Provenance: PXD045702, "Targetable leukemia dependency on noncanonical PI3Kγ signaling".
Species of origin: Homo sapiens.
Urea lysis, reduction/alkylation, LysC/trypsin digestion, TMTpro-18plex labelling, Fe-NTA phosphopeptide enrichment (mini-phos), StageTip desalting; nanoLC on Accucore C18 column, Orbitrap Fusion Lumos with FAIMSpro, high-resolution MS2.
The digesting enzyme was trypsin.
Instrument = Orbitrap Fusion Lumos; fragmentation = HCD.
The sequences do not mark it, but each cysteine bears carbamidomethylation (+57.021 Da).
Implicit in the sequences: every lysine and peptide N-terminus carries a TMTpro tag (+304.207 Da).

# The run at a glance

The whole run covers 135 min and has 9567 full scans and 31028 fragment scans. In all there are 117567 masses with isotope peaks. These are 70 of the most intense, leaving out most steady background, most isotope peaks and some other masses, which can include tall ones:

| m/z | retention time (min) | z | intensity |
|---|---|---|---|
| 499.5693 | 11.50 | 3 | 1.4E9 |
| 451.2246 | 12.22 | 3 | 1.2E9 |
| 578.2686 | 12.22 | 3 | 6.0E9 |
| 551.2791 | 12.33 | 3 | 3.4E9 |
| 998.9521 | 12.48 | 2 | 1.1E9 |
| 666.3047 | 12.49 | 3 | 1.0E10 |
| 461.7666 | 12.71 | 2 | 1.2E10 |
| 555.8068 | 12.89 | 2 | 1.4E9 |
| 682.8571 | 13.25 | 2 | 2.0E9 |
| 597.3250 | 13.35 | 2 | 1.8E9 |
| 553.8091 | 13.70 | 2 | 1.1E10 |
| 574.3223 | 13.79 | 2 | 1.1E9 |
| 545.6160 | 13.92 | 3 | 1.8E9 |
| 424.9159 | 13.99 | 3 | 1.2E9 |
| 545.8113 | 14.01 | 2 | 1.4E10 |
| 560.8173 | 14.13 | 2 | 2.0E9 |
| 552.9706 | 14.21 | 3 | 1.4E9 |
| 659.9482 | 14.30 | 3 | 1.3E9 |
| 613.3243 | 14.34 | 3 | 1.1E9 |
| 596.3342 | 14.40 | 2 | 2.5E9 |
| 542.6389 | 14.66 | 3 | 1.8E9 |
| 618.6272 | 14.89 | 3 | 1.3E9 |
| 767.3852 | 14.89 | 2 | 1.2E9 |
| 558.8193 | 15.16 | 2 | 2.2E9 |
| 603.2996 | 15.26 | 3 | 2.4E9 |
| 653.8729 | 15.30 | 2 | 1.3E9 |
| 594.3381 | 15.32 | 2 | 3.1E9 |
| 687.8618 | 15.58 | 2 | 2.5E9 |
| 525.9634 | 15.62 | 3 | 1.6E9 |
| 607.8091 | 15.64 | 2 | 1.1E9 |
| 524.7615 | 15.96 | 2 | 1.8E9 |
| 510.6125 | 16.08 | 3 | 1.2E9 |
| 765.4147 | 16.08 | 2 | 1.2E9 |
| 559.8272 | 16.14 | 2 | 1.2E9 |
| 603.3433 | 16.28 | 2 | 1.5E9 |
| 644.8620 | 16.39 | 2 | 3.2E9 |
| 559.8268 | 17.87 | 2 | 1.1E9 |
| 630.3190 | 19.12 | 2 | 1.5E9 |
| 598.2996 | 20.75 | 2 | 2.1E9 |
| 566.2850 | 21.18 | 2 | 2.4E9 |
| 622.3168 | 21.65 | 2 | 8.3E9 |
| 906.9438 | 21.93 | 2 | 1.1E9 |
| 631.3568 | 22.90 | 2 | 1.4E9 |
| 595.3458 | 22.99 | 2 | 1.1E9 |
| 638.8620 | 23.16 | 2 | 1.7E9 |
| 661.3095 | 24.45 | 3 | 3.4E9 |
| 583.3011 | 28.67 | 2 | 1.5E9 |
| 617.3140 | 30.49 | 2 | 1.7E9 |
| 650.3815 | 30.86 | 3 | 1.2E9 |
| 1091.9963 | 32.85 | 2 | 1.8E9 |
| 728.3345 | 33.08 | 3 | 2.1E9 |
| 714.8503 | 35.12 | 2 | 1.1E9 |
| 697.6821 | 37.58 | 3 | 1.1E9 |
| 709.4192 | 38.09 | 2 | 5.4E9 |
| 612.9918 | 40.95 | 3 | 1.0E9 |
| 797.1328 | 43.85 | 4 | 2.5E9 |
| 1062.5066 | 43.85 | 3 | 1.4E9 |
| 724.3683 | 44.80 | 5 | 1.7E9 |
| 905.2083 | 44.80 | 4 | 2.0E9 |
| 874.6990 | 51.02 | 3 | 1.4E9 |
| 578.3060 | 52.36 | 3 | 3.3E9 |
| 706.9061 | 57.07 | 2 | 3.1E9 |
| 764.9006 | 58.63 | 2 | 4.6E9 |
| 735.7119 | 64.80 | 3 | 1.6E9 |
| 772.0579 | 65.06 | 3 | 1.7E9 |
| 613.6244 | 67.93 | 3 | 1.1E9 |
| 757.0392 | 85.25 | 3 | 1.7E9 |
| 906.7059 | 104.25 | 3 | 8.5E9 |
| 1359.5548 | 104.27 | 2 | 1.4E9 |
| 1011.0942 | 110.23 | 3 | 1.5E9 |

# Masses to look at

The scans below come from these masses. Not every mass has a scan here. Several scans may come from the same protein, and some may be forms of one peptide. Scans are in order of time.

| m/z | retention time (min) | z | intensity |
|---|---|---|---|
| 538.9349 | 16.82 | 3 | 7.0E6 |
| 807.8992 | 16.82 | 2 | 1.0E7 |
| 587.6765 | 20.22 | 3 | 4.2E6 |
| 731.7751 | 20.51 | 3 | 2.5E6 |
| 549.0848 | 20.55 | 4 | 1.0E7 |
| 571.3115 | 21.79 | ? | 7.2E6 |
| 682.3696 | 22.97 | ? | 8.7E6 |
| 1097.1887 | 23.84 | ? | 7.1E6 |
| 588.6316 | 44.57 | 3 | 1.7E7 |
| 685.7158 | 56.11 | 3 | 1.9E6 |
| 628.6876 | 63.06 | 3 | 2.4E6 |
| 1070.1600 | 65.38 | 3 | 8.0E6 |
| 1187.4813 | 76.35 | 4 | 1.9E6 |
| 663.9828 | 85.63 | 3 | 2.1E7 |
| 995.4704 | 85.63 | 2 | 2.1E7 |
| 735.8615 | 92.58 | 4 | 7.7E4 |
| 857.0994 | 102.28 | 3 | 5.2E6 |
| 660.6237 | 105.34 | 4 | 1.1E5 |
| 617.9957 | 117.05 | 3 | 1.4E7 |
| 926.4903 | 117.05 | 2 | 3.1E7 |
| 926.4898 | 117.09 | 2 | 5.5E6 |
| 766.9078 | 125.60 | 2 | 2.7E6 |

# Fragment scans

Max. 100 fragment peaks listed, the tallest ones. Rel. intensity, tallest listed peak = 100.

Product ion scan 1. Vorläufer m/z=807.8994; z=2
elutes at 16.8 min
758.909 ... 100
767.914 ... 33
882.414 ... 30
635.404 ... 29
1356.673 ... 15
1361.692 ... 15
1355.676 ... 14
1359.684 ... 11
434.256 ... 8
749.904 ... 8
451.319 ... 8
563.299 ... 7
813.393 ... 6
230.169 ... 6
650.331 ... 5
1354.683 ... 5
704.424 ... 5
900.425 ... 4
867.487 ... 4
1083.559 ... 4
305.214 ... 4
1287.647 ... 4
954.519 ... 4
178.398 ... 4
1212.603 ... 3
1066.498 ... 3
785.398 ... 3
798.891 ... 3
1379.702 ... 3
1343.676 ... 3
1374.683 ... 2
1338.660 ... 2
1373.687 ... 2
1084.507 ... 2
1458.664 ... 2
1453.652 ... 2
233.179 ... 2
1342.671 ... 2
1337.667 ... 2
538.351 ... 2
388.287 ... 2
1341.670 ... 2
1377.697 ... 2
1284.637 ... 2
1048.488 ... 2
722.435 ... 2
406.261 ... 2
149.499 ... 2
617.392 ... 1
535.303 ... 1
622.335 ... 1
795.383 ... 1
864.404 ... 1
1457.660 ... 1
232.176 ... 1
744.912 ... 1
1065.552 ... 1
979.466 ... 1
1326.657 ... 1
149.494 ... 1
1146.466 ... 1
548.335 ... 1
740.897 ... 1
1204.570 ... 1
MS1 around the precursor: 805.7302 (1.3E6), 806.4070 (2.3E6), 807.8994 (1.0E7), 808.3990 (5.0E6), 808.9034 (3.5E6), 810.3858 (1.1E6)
Candidate peptides:
* EESYS(ph)PSK - very high
Protein: Remodeling and spacing factor 1 (RSF1, Q96T23)
Labelled peaks:
758.909 → precursor-H3PO4^2+
882.414 → b5-H3PO4
635.404 → y3
434.256 → b1
451.319 → y1
563.299 → b2
813.393 → b4
650.331 → b3
704.424 → y4-H3PO4
867.487 → y5-H3PO4
1083.559 → y7-H3PO4
305.214 → intact tag
954.519 → y6-H3PO4
1066.498 → b7-H3PO4
785.398 → a4
798.891 → precursor-H2O^2+
538.351 → y2
406.261 → a1
617.392 → y3-H2O
535.303 → a2
622.335 → a3
795.383 → b4-H2O
979.466 → b6-H3PO4
1146.466 → b7-H2O

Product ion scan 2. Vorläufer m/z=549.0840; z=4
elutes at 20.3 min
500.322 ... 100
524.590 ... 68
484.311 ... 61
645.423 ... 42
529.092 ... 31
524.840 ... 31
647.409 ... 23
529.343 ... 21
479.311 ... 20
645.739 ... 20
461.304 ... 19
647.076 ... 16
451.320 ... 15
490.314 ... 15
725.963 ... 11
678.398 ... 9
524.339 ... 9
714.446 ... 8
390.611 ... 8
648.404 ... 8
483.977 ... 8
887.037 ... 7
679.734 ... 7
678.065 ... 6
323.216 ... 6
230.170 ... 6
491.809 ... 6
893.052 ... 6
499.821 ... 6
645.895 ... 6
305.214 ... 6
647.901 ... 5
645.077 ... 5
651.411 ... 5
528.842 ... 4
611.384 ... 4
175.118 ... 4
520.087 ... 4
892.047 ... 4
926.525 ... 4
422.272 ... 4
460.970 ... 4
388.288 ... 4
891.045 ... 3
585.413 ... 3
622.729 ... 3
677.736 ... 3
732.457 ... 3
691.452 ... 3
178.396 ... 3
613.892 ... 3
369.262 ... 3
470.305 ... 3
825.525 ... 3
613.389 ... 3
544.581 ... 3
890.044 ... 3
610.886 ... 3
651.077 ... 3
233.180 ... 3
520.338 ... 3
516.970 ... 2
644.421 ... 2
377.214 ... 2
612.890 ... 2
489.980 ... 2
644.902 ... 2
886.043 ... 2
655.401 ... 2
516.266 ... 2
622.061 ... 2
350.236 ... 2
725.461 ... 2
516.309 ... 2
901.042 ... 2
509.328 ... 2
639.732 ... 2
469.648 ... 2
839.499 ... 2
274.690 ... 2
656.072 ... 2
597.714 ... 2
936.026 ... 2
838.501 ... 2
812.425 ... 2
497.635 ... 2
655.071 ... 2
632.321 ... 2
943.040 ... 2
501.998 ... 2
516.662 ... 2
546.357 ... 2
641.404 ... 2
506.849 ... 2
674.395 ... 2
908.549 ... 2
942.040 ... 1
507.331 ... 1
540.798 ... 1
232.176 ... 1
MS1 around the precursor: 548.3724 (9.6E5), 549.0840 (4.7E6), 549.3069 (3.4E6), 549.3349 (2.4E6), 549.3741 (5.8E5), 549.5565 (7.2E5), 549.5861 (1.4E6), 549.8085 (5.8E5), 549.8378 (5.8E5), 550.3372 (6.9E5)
Candidate peptides:
* KKPDS(ph)PPK - very high
Protein: Remodeling and spacing factor 1 (RSF1, Q96T23)
Labelled peaks:
524.590 → precursor-H3PO4^4+
645.423 → y3
524.840 → precursor-H3PO4^4+ isotope
461.304 → b4^3+
451.320 → y1
725.963 → b5-H3PO4^2+
714.446 → y4-H3PO4
390.611 → b2^3+
323.216 → y3^2+
305.214 → intact tag
926.525 → y6-H3PO4
585.413 → b2^2+
691.452 → b4^2+
369.262 → b1^2+
544.581 → precursor-H2O^4+
516.970 → b5^3+
274.690 → y2^2+
812.425 → y4

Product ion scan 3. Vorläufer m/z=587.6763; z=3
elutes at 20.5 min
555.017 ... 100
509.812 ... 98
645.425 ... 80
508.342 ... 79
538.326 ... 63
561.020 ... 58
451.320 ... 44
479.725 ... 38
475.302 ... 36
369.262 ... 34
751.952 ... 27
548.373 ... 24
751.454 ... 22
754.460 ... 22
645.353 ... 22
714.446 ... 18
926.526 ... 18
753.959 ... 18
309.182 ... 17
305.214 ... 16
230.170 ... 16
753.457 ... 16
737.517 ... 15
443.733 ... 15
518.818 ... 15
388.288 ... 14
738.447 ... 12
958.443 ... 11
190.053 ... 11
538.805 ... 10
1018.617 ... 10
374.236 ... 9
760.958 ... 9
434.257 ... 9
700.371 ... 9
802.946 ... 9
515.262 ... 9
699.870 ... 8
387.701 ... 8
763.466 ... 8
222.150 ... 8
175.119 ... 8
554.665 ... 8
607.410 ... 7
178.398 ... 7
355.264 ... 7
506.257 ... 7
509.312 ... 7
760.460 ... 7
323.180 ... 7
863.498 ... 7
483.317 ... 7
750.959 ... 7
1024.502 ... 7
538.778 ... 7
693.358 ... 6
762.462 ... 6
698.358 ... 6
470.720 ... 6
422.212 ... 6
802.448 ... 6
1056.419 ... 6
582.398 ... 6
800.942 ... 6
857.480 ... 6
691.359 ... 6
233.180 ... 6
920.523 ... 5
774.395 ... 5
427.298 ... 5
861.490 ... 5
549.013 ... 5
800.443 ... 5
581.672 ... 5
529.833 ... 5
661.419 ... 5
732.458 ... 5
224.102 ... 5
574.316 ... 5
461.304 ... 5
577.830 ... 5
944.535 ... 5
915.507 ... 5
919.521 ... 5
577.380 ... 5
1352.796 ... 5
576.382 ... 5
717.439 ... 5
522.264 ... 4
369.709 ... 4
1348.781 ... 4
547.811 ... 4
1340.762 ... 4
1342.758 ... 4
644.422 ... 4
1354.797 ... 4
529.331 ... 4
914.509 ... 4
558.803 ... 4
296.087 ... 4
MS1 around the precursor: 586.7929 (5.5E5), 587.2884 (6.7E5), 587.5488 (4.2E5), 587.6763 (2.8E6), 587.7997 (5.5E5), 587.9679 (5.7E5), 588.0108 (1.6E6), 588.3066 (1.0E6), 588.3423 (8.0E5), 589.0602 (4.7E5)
Compared with scan 2, this peptide measures about 432.30 Da lighter. The peaks in common include scan 2's b1^2+, y1 and y3. Moved by the same mass, divided by the ion's charge: scan 2's b4^2+ to 475.302 (b3^2+ here).
Candidate peptides:
* KPDS(ph)PPK - very high
Protein: Remodeling and spacing factor 1 (RSF1, Q96T23)
Labelled peaks:
555.017 → precursor-H3PO4^3+
509.812 → b4-H3PO4^2+
645.425 → y3
451.320 → y1
475.302 → b3^2+
369.262 → b1^2+
548.373 → y2
714.446 → y4-H3PO4
926.526 → y6-H3PO4
305.214 → intact tag
737.517 → b1
1018.617 → b4-H3PO4
1024.502 → y6
581.672 → precursor-H2O^3+
558.803 → b4^2+

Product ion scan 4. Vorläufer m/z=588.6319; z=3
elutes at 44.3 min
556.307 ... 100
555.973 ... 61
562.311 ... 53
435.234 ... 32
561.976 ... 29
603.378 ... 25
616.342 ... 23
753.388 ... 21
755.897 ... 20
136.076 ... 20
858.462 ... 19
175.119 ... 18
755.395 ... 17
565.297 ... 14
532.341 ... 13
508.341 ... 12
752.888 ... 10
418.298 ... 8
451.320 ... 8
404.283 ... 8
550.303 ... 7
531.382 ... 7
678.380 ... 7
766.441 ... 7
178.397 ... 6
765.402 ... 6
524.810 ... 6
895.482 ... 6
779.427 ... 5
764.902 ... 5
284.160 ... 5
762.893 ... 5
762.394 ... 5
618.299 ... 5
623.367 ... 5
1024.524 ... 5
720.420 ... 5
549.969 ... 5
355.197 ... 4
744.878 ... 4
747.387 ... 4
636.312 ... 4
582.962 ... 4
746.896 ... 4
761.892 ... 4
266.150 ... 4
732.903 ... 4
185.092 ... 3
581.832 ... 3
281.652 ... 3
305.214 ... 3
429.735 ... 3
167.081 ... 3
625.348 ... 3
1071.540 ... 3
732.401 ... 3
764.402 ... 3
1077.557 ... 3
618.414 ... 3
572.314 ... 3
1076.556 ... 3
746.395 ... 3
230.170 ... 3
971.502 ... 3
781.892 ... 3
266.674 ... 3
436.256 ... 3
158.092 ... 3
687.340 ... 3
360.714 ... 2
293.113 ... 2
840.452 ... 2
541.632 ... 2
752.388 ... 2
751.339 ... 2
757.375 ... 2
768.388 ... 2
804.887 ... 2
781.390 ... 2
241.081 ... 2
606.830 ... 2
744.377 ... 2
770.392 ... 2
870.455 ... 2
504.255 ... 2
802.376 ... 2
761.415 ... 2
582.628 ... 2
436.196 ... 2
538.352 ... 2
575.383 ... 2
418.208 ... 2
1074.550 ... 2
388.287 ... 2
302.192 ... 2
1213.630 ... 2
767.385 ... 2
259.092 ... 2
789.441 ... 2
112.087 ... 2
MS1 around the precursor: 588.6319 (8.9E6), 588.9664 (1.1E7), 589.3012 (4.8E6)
Candidate peptides:
* MEITIRNS(ph)PYR - very high
Protein: Cyclin-dependent kinase 11B (CDK11B, P21127) (or a close relative)
Labelled peaks:
556.307 → precursor-H3PO4^3+ isotope
555.973 → precursor-H3PO4^3+
435.234 → y3
616.342 → b8-H3PO4^2+
136.076 → immonium Y
175.119 → y1
565.297 → b2
678.380 → b3
524.810 → b6^2+
779.427 → b4
618.299 → y5-H3PO4
582.962 → precursor-NH3^3+
746.896 → b10-H3PO4^2+ isotope
581.832 → b7^2+
305.214 → intact tag
746.395 → b10-H3PO4^2+
436.256 → b1
158.092 → y1-NH3
504.255 → y4-H3PO4
761.415 → b4-H2O
582.628 → precursor-H2O^3+
418.208 → y3-NH3
112.087 → immonium R-NH3

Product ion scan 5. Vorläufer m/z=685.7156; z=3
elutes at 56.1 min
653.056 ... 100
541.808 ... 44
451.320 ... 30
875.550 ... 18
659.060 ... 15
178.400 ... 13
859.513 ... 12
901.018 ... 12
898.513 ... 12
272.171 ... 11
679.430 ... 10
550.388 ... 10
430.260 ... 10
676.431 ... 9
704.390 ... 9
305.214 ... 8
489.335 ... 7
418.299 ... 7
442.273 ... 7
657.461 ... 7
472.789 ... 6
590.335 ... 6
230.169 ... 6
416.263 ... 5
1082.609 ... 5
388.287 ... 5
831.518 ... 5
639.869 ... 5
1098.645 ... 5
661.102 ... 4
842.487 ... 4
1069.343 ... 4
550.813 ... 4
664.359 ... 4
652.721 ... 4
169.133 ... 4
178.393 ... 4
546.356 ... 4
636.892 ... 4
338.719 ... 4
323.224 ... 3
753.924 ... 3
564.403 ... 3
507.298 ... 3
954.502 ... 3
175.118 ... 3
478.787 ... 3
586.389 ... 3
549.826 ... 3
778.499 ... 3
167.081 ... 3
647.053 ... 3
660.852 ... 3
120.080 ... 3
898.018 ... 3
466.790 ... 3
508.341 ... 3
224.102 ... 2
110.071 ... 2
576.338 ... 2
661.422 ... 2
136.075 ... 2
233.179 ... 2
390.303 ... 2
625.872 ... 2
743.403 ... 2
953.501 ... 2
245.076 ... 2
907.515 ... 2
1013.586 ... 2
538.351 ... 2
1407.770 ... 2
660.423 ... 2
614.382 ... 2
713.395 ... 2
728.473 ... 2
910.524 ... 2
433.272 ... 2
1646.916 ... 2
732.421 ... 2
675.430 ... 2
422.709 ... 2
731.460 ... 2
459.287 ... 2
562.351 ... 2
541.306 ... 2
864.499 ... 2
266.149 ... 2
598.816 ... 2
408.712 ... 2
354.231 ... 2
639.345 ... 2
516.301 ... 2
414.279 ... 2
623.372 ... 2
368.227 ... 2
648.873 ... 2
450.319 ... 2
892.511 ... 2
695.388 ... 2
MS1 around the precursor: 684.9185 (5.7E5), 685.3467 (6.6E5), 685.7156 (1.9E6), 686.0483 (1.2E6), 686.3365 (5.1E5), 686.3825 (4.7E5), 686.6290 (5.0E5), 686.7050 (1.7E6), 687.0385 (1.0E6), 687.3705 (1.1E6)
Candidate peptides:
* RVPAMPGS(ph)PVEVK - very high
Protein: Protein CBFA2T2 (CBFA2T2, O43439)
Labelled peaks:
653.056 → precursor-H3PO4^3+
541.808 → b8-H3PO4^2+
451.320 → y1
875.550 → y5
859.513 → b5
679.430 → y3
550.388 → y2
430.260 → b5^2+
704.390 → b11-H3PO4^2+
305.214 → intact tag
472.789 → y6-H3PO4^2+
590.335 → b9-H3PO4^2+
1082.609 → b8-H3PO4
831.518 → a5
639.869 → b10-H3PO4^2+
1098.645 → y8-H3PO4
842.487 → b5-NH3
753.924 → b12-H3PO4^2+
507.298 → b7^2+
478.787 → b6^2+
549.826 → y8-H3PO4^2+
778.499 → y4
661.422 → y3-H2O
1013.586 → b7
1407.770 → b11-H3PO4
728.473 → b4
598.816 → y8^2+

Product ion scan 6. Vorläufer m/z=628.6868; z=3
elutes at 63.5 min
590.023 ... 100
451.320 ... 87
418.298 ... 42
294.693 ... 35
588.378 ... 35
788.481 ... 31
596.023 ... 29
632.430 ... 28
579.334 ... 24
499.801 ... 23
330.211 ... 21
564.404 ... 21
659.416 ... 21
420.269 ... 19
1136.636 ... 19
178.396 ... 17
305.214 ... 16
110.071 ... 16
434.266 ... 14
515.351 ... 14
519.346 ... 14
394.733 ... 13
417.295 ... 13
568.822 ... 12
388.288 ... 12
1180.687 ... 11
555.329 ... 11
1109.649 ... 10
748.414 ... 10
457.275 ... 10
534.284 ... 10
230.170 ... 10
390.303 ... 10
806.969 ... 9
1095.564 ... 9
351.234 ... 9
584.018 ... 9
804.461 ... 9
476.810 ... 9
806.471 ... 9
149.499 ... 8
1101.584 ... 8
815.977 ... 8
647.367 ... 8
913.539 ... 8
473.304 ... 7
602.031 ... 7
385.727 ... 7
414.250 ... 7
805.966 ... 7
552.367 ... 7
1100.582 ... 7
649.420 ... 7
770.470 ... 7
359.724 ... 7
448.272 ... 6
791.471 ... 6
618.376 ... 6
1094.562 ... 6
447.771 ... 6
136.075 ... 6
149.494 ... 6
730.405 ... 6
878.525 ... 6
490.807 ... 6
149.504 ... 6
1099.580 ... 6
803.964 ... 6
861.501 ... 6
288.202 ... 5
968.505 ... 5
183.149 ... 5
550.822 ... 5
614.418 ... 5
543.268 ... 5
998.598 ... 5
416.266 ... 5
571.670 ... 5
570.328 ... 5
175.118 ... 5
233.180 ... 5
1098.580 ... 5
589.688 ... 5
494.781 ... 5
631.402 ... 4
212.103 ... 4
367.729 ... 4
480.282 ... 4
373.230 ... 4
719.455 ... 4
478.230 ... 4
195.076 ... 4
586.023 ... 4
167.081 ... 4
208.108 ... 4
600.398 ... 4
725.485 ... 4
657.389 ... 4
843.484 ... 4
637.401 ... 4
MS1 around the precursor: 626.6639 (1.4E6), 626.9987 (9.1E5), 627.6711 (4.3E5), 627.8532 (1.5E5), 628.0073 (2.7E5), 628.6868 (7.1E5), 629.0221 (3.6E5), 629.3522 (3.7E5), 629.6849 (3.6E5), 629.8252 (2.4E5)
Candidate peptides:
* LTISS(ph)PLEAHK - high
Protein: Splicing factor 3B subunit 3 (SF3B3, Q15393)
Labelled peaks:
451.320 → y1
418.298 → b1
294.693 → y2^2+
588.378 → y2
788.481 → b5-H3PO4
596.023 → precursor-H3PO4^3+
632.430 → b3
499.801 → y6^2+
330.211 → y3^2+
659.416 → y3
305.214 → intact tag
110.071 → immonium H
519.346 → b2
394.733 → y4^2+
390.303 → a1
385.727 → y4-H2O^2+
614.418 → b3-H2O
998.598 → y6
719.455 → b4

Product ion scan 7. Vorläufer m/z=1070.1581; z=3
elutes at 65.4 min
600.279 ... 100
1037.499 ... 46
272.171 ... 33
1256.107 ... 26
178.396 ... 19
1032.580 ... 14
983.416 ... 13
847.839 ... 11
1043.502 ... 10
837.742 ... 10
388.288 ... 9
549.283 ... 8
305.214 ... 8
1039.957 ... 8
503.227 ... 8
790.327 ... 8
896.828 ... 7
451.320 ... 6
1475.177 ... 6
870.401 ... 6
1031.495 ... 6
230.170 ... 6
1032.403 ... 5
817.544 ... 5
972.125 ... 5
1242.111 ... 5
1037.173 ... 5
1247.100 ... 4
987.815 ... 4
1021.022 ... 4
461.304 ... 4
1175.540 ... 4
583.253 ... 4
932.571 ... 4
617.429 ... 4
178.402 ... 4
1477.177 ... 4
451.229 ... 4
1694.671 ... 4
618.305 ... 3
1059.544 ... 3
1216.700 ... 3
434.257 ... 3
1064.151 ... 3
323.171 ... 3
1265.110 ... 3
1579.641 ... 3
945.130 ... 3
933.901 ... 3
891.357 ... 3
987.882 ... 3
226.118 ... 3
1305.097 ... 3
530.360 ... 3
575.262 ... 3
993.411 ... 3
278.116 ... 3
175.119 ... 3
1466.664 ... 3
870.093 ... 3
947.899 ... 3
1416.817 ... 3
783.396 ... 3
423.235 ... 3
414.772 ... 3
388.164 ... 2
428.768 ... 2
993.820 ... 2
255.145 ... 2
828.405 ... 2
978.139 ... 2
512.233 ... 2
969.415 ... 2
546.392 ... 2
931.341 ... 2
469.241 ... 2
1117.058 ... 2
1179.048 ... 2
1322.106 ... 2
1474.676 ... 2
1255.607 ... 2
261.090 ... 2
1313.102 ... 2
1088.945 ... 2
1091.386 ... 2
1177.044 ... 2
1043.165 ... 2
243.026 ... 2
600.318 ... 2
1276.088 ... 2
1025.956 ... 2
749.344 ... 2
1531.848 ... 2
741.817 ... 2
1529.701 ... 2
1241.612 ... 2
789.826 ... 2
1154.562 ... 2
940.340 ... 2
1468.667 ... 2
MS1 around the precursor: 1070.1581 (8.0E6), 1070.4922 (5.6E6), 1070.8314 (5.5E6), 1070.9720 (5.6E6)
Candidate peptides:
* EDS(ph)MEDRGEEDDSLAIKPPQQM - very high
Protein: Cyclin-dependent kinase 11B (CDK11B, P21127) (or a close relative)
Labelled peaks:
600.279 → y5
1037.499 → precursor-H3PO4^3+
1256.107 → b17-H3PO4^2+
1032.580 → y6
983.416 → b15-H3PO4^2+
847.839 → b12-H3PO4^2+
549.283 → b2
305.214 → intact tag
1039.957 → b16-H3PO4^2+
503.227 → y4
790.327 → b11-H3PO4^2+
896.828 → b12^2+
1032.403 → b15^2+
1247.100 → y19^2+
583.253 → y5-NH3
617.429 → internal AIK
451.229 → internal PPQQ
1694.671 → b12-H3PO4
618.305 → b3-H3PO4
1059.544 → y16^2+
1216.700 → y8
434.257 → b1
1064.151 → precursor-H2O^3+
323.171 → internal PPQ
1579.641 → b11-H3PO4
891.357 → b13-H3PO4^2+
987.882 → b14-H2O^2+
226.118 → internal PQ
1305.097 → b17^2+
530.360 → internal KP
575.262 → b7-H3PO4^2+
993.411 → b6-H3PO4
278.116 → y2
947.899 → b14-H3PO4^2+
1416.817 → y10
388.164 → y3-H2O
546.392 → internal IK
931.341 → b13-H2O^2+
1117.058 → y17^2+
261.090 → y2-NH3
1088.945 → b16^2+
1091.386 → b6
749.344 → b4-H3PO4
1531.848 → y11
940.340 → b13^2+

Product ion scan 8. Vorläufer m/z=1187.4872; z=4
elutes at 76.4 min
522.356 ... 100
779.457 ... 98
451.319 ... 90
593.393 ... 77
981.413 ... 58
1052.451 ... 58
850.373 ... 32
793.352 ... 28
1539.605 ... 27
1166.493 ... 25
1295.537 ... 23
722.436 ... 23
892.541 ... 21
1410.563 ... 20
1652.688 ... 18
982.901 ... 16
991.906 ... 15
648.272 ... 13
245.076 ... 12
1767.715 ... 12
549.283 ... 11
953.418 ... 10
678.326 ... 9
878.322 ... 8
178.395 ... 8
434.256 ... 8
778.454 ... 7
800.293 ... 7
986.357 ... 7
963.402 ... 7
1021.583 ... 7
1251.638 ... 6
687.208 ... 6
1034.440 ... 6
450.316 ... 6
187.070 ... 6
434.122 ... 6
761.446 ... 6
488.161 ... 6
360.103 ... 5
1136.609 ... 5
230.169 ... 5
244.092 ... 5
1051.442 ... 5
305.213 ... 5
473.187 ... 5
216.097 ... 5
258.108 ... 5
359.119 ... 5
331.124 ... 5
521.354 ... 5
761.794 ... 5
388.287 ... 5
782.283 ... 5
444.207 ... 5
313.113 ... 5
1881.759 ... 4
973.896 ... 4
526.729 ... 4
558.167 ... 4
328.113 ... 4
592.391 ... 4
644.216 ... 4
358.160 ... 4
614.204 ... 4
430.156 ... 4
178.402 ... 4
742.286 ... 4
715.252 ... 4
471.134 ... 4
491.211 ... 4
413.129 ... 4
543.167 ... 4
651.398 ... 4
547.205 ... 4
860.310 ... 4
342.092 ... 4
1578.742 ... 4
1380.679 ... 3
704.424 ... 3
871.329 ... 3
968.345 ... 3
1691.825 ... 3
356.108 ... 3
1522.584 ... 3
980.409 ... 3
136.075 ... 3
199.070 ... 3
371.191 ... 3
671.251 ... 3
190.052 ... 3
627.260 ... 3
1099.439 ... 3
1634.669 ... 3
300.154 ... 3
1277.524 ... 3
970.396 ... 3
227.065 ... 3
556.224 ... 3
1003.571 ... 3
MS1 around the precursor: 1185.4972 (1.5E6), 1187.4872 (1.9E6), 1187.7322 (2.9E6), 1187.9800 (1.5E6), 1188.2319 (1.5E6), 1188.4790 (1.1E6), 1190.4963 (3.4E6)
Candidate peptides:
* EDEDGMANEDELDNTYTGS(ph)GDEDALS(ph)EEDDELGEAAK - low
* EDEDGMANEDELDNTYT(ph)GSGDEDALS(ph)EEDDELGEAAK - very low
* EDEDGMANEDELDNT(ph)YTGSGDEDALS(ph)EEDDELGEAAK - very low
* EDEDGMANEDELDNTY(ph)TGSGDEDALS(ph)EEDDELGEAAK - very low
Too few site-determining ions to place the modification firmly.
Protein: Terminal uridylyltransferase 7 (TUT7, Q5VYS8), if the peptide is right
Labelled peaks for the leading candidate:
522.356 → y2
779.457 → y5
451.319 → y1
593.393 → y3
981.413 → b6
1052.451 → b7
850.373 → b5
793.352 → b4
1539.605 → b11
1166.493 → b8
1295.537 → b9
722.436 → y4
892.541 → y6
1410.563 → b10
1652.688 → b12
245.076 → internal DE
1767.715 → b13
549.283 → b2
953.418 → a6
678.326 → b3
434.256 → b1
963.402 → b6-H2O
1021.583 → y7
1251.638 → y9
1034.440 → b7-H2O
187.070 → internal DA
761.446 → y5-H2O
488.161 → internal NEDE
360.103 → internal DED
1136.609 → y8
244.092 → internal NE
305.213 → intact tag
473.187 → internal DELD
216.097 → internal NT
258.108 → internal GEA
359.119 → internal NED
331.124 → internal DNT
444.207 → internal LDNT
313.113 → internal DNT-H2O
1881.759 → b14
358.160 → internal DEL
430.156 → internal ANED
342.092 → internal DED-H2O
1578.742 → y12-H3PO4
1380.679 → y10
704.424 → y4-H2O
1691.825 → y13-H3PO4
1522.584 → b11-NH3
136.075 → immonium Y
371.191 → internal LGEA
1634.669 → b12-H2O
300.154 → internal DAL
1277.524 → b9-H2O
227.065 → internal DE-H2O
1003.571 → y7-H2O

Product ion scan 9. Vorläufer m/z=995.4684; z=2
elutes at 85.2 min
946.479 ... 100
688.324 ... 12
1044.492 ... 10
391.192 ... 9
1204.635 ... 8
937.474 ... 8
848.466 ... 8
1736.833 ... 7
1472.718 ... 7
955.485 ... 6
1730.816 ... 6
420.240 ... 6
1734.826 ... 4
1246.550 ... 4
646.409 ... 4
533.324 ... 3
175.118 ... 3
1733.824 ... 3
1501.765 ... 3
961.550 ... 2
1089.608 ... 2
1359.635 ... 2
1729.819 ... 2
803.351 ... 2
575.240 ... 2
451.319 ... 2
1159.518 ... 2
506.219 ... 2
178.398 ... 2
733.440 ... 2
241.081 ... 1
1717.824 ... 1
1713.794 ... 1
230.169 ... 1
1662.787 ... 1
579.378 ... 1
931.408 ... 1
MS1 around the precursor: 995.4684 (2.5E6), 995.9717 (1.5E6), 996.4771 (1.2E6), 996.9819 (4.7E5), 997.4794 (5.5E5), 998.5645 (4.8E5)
Candidate peptides:
* DLLSDLQDIS(ph)DSER - very high
Protein: Cyclin-dependent kinase 11B (CDK11B, P21127) (or a close relative)
Labelled peaks:
946.479 → precursor-H3PO4^2+
688.324 → y6-H3PO4
1044.492 → y9-H3PO4
391.192 → y3
1204.635 → b8
848.466 → b5
1472.718 → y13-H3PO4
420.240 → b1
1246.550 → y11-H3PO4
646.409 → b3
533.324 → b2
175.118 → y1
1501.765 → b11-H3PO4
961.550 → b6
1089.608 → b7
1359.635 → y12-H3PO4
803.351 → y7-H3PO4
575.240 → y5-H3PO4
1159.518 → y10-H3PO4
506.219 → y4
733.440 → b4
931.408 → y8-H3PO4

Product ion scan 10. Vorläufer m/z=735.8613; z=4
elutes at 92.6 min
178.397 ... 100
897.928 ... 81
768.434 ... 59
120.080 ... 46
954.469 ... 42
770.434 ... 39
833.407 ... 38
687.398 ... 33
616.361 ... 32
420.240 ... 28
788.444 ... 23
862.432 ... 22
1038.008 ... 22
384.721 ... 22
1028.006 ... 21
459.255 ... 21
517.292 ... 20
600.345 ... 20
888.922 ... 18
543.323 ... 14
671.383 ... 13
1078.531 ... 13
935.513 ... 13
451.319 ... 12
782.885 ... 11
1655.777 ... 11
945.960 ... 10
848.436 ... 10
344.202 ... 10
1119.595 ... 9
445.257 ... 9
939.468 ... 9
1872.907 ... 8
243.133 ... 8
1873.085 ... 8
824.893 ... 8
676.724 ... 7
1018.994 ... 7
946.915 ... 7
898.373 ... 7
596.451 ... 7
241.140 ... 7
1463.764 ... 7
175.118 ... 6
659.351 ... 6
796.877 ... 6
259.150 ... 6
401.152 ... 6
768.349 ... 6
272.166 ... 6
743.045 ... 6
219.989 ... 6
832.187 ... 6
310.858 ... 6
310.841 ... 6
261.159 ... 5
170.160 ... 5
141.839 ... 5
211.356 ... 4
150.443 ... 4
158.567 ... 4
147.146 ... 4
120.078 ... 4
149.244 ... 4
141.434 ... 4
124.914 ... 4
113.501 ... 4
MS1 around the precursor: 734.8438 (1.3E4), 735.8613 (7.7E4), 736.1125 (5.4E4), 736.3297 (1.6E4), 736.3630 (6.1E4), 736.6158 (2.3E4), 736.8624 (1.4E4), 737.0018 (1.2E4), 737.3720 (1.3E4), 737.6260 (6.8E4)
Candidate peptides:
* DPVATFLETCREPGS(ph)QPAGPASLR - very high
Protein: Fanconi anemia core complex-associated protein 100 (FAAP100, Q0VG06)
Labelled peaks:
897.928 → y17-H3PO4^2+
768.434 → y8
120.080 → immonium F
954.469 → y18-H3PO4^2+
770.434 → b5-H2O
833.407 → y16-H3PO4^2+
687.398 → b4
616.361 → b3
420.240 → b1
788.444 → b5
862.432 → b12^2+
1038.008 → b16-H3PO4^2+
384.721 → y8^2+
1028.006 → y19-H3PO4^2+
517.292 → b2
600.345 → y6
543.323 → y5
671.383 → y7
1078.531 → y20-H3PO4^2+
935.513 → b6
782.885 → y15-H3PO4^2+
1119.595 → y12-H3PO4
939.468 → b14^2+
243.133 → internal LE
946.915 → y17^2+
175.118 → y1
272.166 → y5^2+
261.159 → internal FL

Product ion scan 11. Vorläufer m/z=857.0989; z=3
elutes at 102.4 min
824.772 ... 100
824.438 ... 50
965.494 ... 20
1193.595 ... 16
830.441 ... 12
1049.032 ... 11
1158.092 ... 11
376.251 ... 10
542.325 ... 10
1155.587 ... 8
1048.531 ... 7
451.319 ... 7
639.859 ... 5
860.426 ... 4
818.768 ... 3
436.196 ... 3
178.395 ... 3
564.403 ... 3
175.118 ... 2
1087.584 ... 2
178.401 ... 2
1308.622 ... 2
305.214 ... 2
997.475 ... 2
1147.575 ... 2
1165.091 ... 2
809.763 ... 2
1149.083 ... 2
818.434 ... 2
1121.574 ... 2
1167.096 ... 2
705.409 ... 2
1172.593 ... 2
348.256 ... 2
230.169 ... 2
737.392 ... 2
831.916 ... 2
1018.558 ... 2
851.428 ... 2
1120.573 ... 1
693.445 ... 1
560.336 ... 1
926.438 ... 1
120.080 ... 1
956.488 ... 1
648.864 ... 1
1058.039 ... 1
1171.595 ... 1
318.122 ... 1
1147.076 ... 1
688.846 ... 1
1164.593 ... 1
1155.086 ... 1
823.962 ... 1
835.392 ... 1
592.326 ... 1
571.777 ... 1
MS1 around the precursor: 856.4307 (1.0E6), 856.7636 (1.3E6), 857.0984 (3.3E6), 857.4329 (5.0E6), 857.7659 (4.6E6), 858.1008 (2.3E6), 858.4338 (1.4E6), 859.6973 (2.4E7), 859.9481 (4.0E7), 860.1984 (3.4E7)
Candidate peptides:
* APS(ph)PLGPTRDPVATFLETCR - very high
Protein: Fanconi anemia core complex-associated protein 100 (FAAP100, Q0VG06)
Labelled peaks:
824.772 → precursor-H3PO4^3+ isotope
824.438 → precursor-H3PO4^3+
965.494 → y17^2+
1193.595 → y10
1049.032 → y19-H3PO4^2+ isotope
376.251 → b1
542.325 → b3-H3PO4
1048.531 → y19-H3PO4^2+
639.859 → b10-H3PO4^2+
860.426 → y15^2+
436.196 → y3
175.118 → y1
1308.622 → y11
305.214 → intact tag
997.475 → y8
348.256 → a1
831.916 → y14^2+
1018.558 → b17-H3PO4^2+
851.428 → precursor-NH3^3+
926.438 → y7
120.080 → immonium F
956.488 → y17-H2O^2+
318.122 → y2-NH3
688.846 → b10^2+
823.962 → b14-H3PO4^2+

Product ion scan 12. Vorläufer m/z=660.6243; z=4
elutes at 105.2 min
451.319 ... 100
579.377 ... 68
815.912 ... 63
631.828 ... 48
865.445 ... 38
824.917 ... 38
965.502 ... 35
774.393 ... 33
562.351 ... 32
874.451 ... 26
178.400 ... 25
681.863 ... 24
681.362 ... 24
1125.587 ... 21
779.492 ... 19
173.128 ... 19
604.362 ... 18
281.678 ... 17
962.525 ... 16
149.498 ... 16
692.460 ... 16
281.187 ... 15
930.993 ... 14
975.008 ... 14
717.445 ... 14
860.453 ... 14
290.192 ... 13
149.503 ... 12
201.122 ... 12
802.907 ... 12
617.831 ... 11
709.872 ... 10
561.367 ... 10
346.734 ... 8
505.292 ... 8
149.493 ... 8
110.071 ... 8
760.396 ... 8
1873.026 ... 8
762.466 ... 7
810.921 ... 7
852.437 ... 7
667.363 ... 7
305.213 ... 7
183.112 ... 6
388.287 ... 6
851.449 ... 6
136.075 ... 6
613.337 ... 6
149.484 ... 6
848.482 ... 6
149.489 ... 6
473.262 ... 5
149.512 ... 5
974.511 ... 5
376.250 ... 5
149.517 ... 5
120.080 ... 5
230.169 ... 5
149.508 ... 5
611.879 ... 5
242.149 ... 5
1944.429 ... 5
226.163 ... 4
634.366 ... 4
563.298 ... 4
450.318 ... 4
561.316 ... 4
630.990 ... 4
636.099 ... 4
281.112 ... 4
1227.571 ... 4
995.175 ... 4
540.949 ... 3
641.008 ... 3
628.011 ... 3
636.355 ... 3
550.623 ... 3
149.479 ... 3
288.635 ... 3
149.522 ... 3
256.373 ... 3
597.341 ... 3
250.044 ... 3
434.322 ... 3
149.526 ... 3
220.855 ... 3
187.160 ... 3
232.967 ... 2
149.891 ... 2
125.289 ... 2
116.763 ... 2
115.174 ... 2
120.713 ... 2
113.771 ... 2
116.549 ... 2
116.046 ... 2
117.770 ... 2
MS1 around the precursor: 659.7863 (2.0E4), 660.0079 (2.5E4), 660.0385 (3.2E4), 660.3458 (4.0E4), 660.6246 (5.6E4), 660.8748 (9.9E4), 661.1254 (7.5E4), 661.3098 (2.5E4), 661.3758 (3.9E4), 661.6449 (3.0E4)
Candidate peptides:
* AEVIMNYHVGETVLSLQK - very high
Protein: Splicing factor 3B subunit 3 (SF3B3, Q15393)
Labelled peaks:
451.319 → y1
579.377 → y2
815.912 → b12-H2O^2+
631.828 → b8^2+
865.445 → b13-H2O^2+
824.917 → b12^2+
965.502 → b15-H2O^2+
774.393 → b11^2+
562.351 → y2-NH3
874.451 → b13^2+
681.863 → b9^2+ isotope
681.362 → b9^2+
1125.587 → b7
779.492 → y4
173.128 → internal TV-CO
604.362 → b3
281.678 → y2-NH3^2+
962.525 → b6
692.460 → y3
930.993 → b14^2+
717.445 → b4
290.192 → y2^2+
201.122 → internal TV
709.872 → b10^2+
561.367 → y2-H2O
346.734 → y3^2+
505.292 → b2
110.071 → immonium H
762.466 → y4-NH3
305.213 → intact tag
183.112 → internal TV-H2O
136.075 → immonium Y
848.482 → b5
974.511 → b15^2+
376.250 → b1
242.149 → internal LQ
226.163 → y1^2+

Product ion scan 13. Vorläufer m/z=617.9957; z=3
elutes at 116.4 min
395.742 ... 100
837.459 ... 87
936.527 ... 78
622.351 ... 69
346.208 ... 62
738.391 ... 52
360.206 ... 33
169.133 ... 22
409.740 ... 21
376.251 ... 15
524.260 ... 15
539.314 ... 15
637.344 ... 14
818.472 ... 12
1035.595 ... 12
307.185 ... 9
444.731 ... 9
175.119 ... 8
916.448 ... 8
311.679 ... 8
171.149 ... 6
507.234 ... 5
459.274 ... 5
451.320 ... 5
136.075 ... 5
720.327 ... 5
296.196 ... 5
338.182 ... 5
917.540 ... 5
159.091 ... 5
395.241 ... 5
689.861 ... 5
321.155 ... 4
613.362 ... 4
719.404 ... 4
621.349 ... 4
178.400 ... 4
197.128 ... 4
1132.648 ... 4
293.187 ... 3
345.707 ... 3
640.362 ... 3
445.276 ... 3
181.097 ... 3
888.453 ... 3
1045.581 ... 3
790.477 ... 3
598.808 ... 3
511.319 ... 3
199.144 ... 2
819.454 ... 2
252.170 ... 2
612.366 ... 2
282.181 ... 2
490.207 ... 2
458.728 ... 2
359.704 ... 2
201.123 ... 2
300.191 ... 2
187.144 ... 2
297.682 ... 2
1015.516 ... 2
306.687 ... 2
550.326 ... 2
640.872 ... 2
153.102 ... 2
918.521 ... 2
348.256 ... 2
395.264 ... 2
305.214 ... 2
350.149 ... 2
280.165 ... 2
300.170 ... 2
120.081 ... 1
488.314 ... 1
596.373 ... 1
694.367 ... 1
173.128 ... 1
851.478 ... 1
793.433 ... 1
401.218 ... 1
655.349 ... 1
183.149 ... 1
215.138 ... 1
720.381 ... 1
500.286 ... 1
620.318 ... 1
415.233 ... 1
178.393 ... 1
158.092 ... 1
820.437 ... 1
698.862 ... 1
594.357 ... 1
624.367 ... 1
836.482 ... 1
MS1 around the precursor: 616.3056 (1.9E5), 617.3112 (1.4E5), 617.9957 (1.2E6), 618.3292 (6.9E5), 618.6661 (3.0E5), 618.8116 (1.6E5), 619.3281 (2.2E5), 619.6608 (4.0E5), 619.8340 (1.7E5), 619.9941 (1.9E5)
Candidate peptides:
* AYT(ph)PVVVTLWYR - very high
Protein: Cyclin-dependent kinase 11B (CDK11B, P21127)
Labelled peaks:
837.459 → y6
936.527 → y7
622.351 → b3-H3PO4
738.391 → y5
169.133 → internal PV-CO
376.251 → b1
524.260 → y3
539.314 → b2
637.344 → y4
818.472 → b5-H3PO4
1035.595 → y8
175.119 → y1
916.448 → b5
171.149 → internal VV-CO
507.234 → y3-NH3
136.075 → immonium Y
720.327 → b3
296.196 → internal PVV
338.182 → y2
917.540 → b6-H3PO4
159.091 → immonium W
321.155 → y2-NH3
719.404 → b4-H3PO4
197.128 → internal PV
1132.648 → y9
888.453 → a5
511.319 → a2
199.144 → internal VV
819.454 → y6-H2O
282.181 → internal VVT-H2O
201.123 → internal VT
300.191 → internal VVT
187.144 → internal TL-CO
1015.516 → b6
918.521 → y7-H2O
348.256 → a1
395.264 → internal PVVV
305.214 → intact tag
350.149 → internal WY
300.170 → internal LW
173.128 → internal VT-CO
401.218 → internal TLW
215.138 → internal TL
720.381 → y5-H2O
500.286 → internal VTLW
620.318 → y4-NH3
158.092 → y1-NH3
820.437 → y6-NH3

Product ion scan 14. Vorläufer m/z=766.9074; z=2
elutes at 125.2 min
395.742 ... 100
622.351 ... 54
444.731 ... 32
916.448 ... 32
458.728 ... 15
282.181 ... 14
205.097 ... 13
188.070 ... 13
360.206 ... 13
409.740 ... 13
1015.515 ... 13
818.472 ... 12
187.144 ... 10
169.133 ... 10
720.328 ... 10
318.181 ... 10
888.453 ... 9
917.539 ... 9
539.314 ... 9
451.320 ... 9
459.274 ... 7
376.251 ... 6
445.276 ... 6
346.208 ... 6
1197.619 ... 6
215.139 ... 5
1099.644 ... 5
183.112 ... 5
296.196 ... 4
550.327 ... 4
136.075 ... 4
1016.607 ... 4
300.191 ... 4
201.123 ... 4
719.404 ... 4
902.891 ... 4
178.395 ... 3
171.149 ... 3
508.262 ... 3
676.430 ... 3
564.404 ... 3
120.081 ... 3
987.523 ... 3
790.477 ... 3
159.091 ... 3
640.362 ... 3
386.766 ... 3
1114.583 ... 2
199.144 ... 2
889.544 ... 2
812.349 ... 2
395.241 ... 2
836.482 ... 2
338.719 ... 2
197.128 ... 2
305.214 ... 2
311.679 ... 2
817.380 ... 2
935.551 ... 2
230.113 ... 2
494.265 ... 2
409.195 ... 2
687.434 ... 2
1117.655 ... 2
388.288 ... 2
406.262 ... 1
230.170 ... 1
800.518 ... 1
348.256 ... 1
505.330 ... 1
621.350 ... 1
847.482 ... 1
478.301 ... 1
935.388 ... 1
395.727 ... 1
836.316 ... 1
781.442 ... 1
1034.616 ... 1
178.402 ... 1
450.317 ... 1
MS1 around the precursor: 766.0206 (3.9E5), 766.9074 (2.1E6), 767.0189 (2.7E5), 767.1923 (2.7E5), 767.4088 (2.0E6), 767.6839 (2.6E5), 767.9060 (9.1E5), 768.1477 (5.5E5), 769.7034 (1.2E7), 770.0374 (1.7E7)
Against scan 13, this peptide measures about 319.17 Da lighter. Shared peaks include scan 13's b1, b2, b3, b5 and b6. Shifted by that mass: that scan's y3 to 205.097 (y1 here), y4 to 318.181 (y2 here).
Candidate peptides:
* AYT(ph)PVVVTLW - very high
Protein: Cyclin-dependent kinase 11B (CDK11B, P21127)
Labelled peaks:
622.351 → b3-H3PO4
916.448 → b5
282.181 → internal VVT-H2O
205.097 → y1
1015.515 → b6
818.472 → b5-H3PO4
720.328 → b3
318.181 → y2
888.453 → a5
917.539 → b6-H3PO4
539.314 → b2
376.251 → b1
1197.619 → b8-H2O
296.196 → internal PVV
136.075 → immonium Y
1016.607 → b7-H3PO4
300.191 → internal VVT
719.404 → b4-H3PO4
987.523 → a6
159.091 → immonium W
1114.583 → b7
305.214 → intact tag
817.380 → b4
1117.655 → b8-H3PO4
348.256 → a1

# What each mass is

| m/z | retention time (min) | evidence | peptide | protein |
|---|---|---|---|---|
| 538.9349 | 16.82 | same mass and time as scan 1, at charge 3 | EESYS(ph)PSK | RSF1 |
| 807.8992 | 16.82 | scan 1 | EESYS(ph)PSK | RSF1 |
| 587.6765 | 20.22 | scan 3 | KPDS(ph)PPK | RSF1 |
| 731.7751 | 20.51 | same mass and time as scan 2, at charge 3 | KKPDS(ph)PPK | RSF1 |
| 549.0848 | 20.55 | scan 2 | KKPDS(ph)PPK | RSF1 |
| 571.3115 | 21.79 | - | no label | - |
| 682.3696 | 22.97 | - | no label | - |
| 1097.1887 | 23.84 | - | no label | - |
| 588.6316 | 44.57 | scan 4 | MEITIRNS(ph)PYR | CDK11B (or a close relative) |
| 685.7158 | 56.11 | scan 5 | RVPAMPGS(ph)PVEVK | CBFA2T2 |
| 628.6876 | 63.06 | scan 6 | LTISS(ph)PLEAHK | SF3B3 |
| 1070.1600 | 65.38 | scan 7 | EDS(ph)MEDRGEEDDSLAIKPPQQM | CDK11B (or a close relative) |
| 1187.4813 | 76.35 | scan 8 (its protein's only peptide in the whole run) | EDEDGMANEDELDNTYTGS(ph)GDEDALS(ph)EEDDELGEAAK (only a guess) | TUT7, if the peptide is right (rests on one peptide) |
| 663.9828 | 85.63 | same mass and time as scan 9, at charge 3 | DLLSDLQDIS(ph)DSER | CDK11B (or a close relative) |
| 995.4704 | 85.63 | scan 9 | DLLSDLQDIS(ph)DSER | CDK11B (or a close relative) |
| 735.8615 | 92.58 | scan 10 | DPVATFLETCREPGS(ph)QPAGPASLR | FAAP100 |
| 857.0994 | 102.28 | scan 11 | APS(ph)PLGPTRDPVATFLETCR | FAAP100 |
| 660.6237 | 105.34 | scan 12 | AEVIMNYHVGETVLSLQK | SF3B3 |
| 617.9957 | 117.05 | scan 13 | AYT(ph)PVVVTLWYR | CDK11B |
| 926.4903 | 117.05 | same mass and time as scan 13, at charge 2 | AYT(ph)PVVVTLWYR | CDK11B |
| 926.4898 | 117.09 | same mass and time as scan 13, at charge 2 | AYT(ph)PVVVTLWYR | CDK11B |
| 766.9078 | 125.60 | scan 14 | AYT(ph)PVVVTLW | CDK11B |

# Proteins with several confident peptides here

- Scans 1, 2 and 3: 3 peptides of Remodeling and spacing factor 1 (RSF1, Q96T23). These scans cover residues 469-476 and 744-751 of its 1441 residues.
- Scans 4, 7, 9, 13 and 14: 5 peptides of Cyclin-dependent kinase 11B (CDK11B, P21127). These scans cover residues 58-68, 70-91, 274-287 and 593-604 of its 795 residues. 3 of the peptides could also come from a close relative.
- Scans 6 and 12: 2 peptides of Splicing factor 3B subunit 3 (SF3B3, Q15393). These scans cover residues 152-162 and 1089-1106 of its 1217 residues.
- Scans 10 and 11: 2 peptides of Fanconi anemia core complex-associated protein 100 (FAAP100, Q0VG06). These scans cover residues 665-697 of its 881 residues.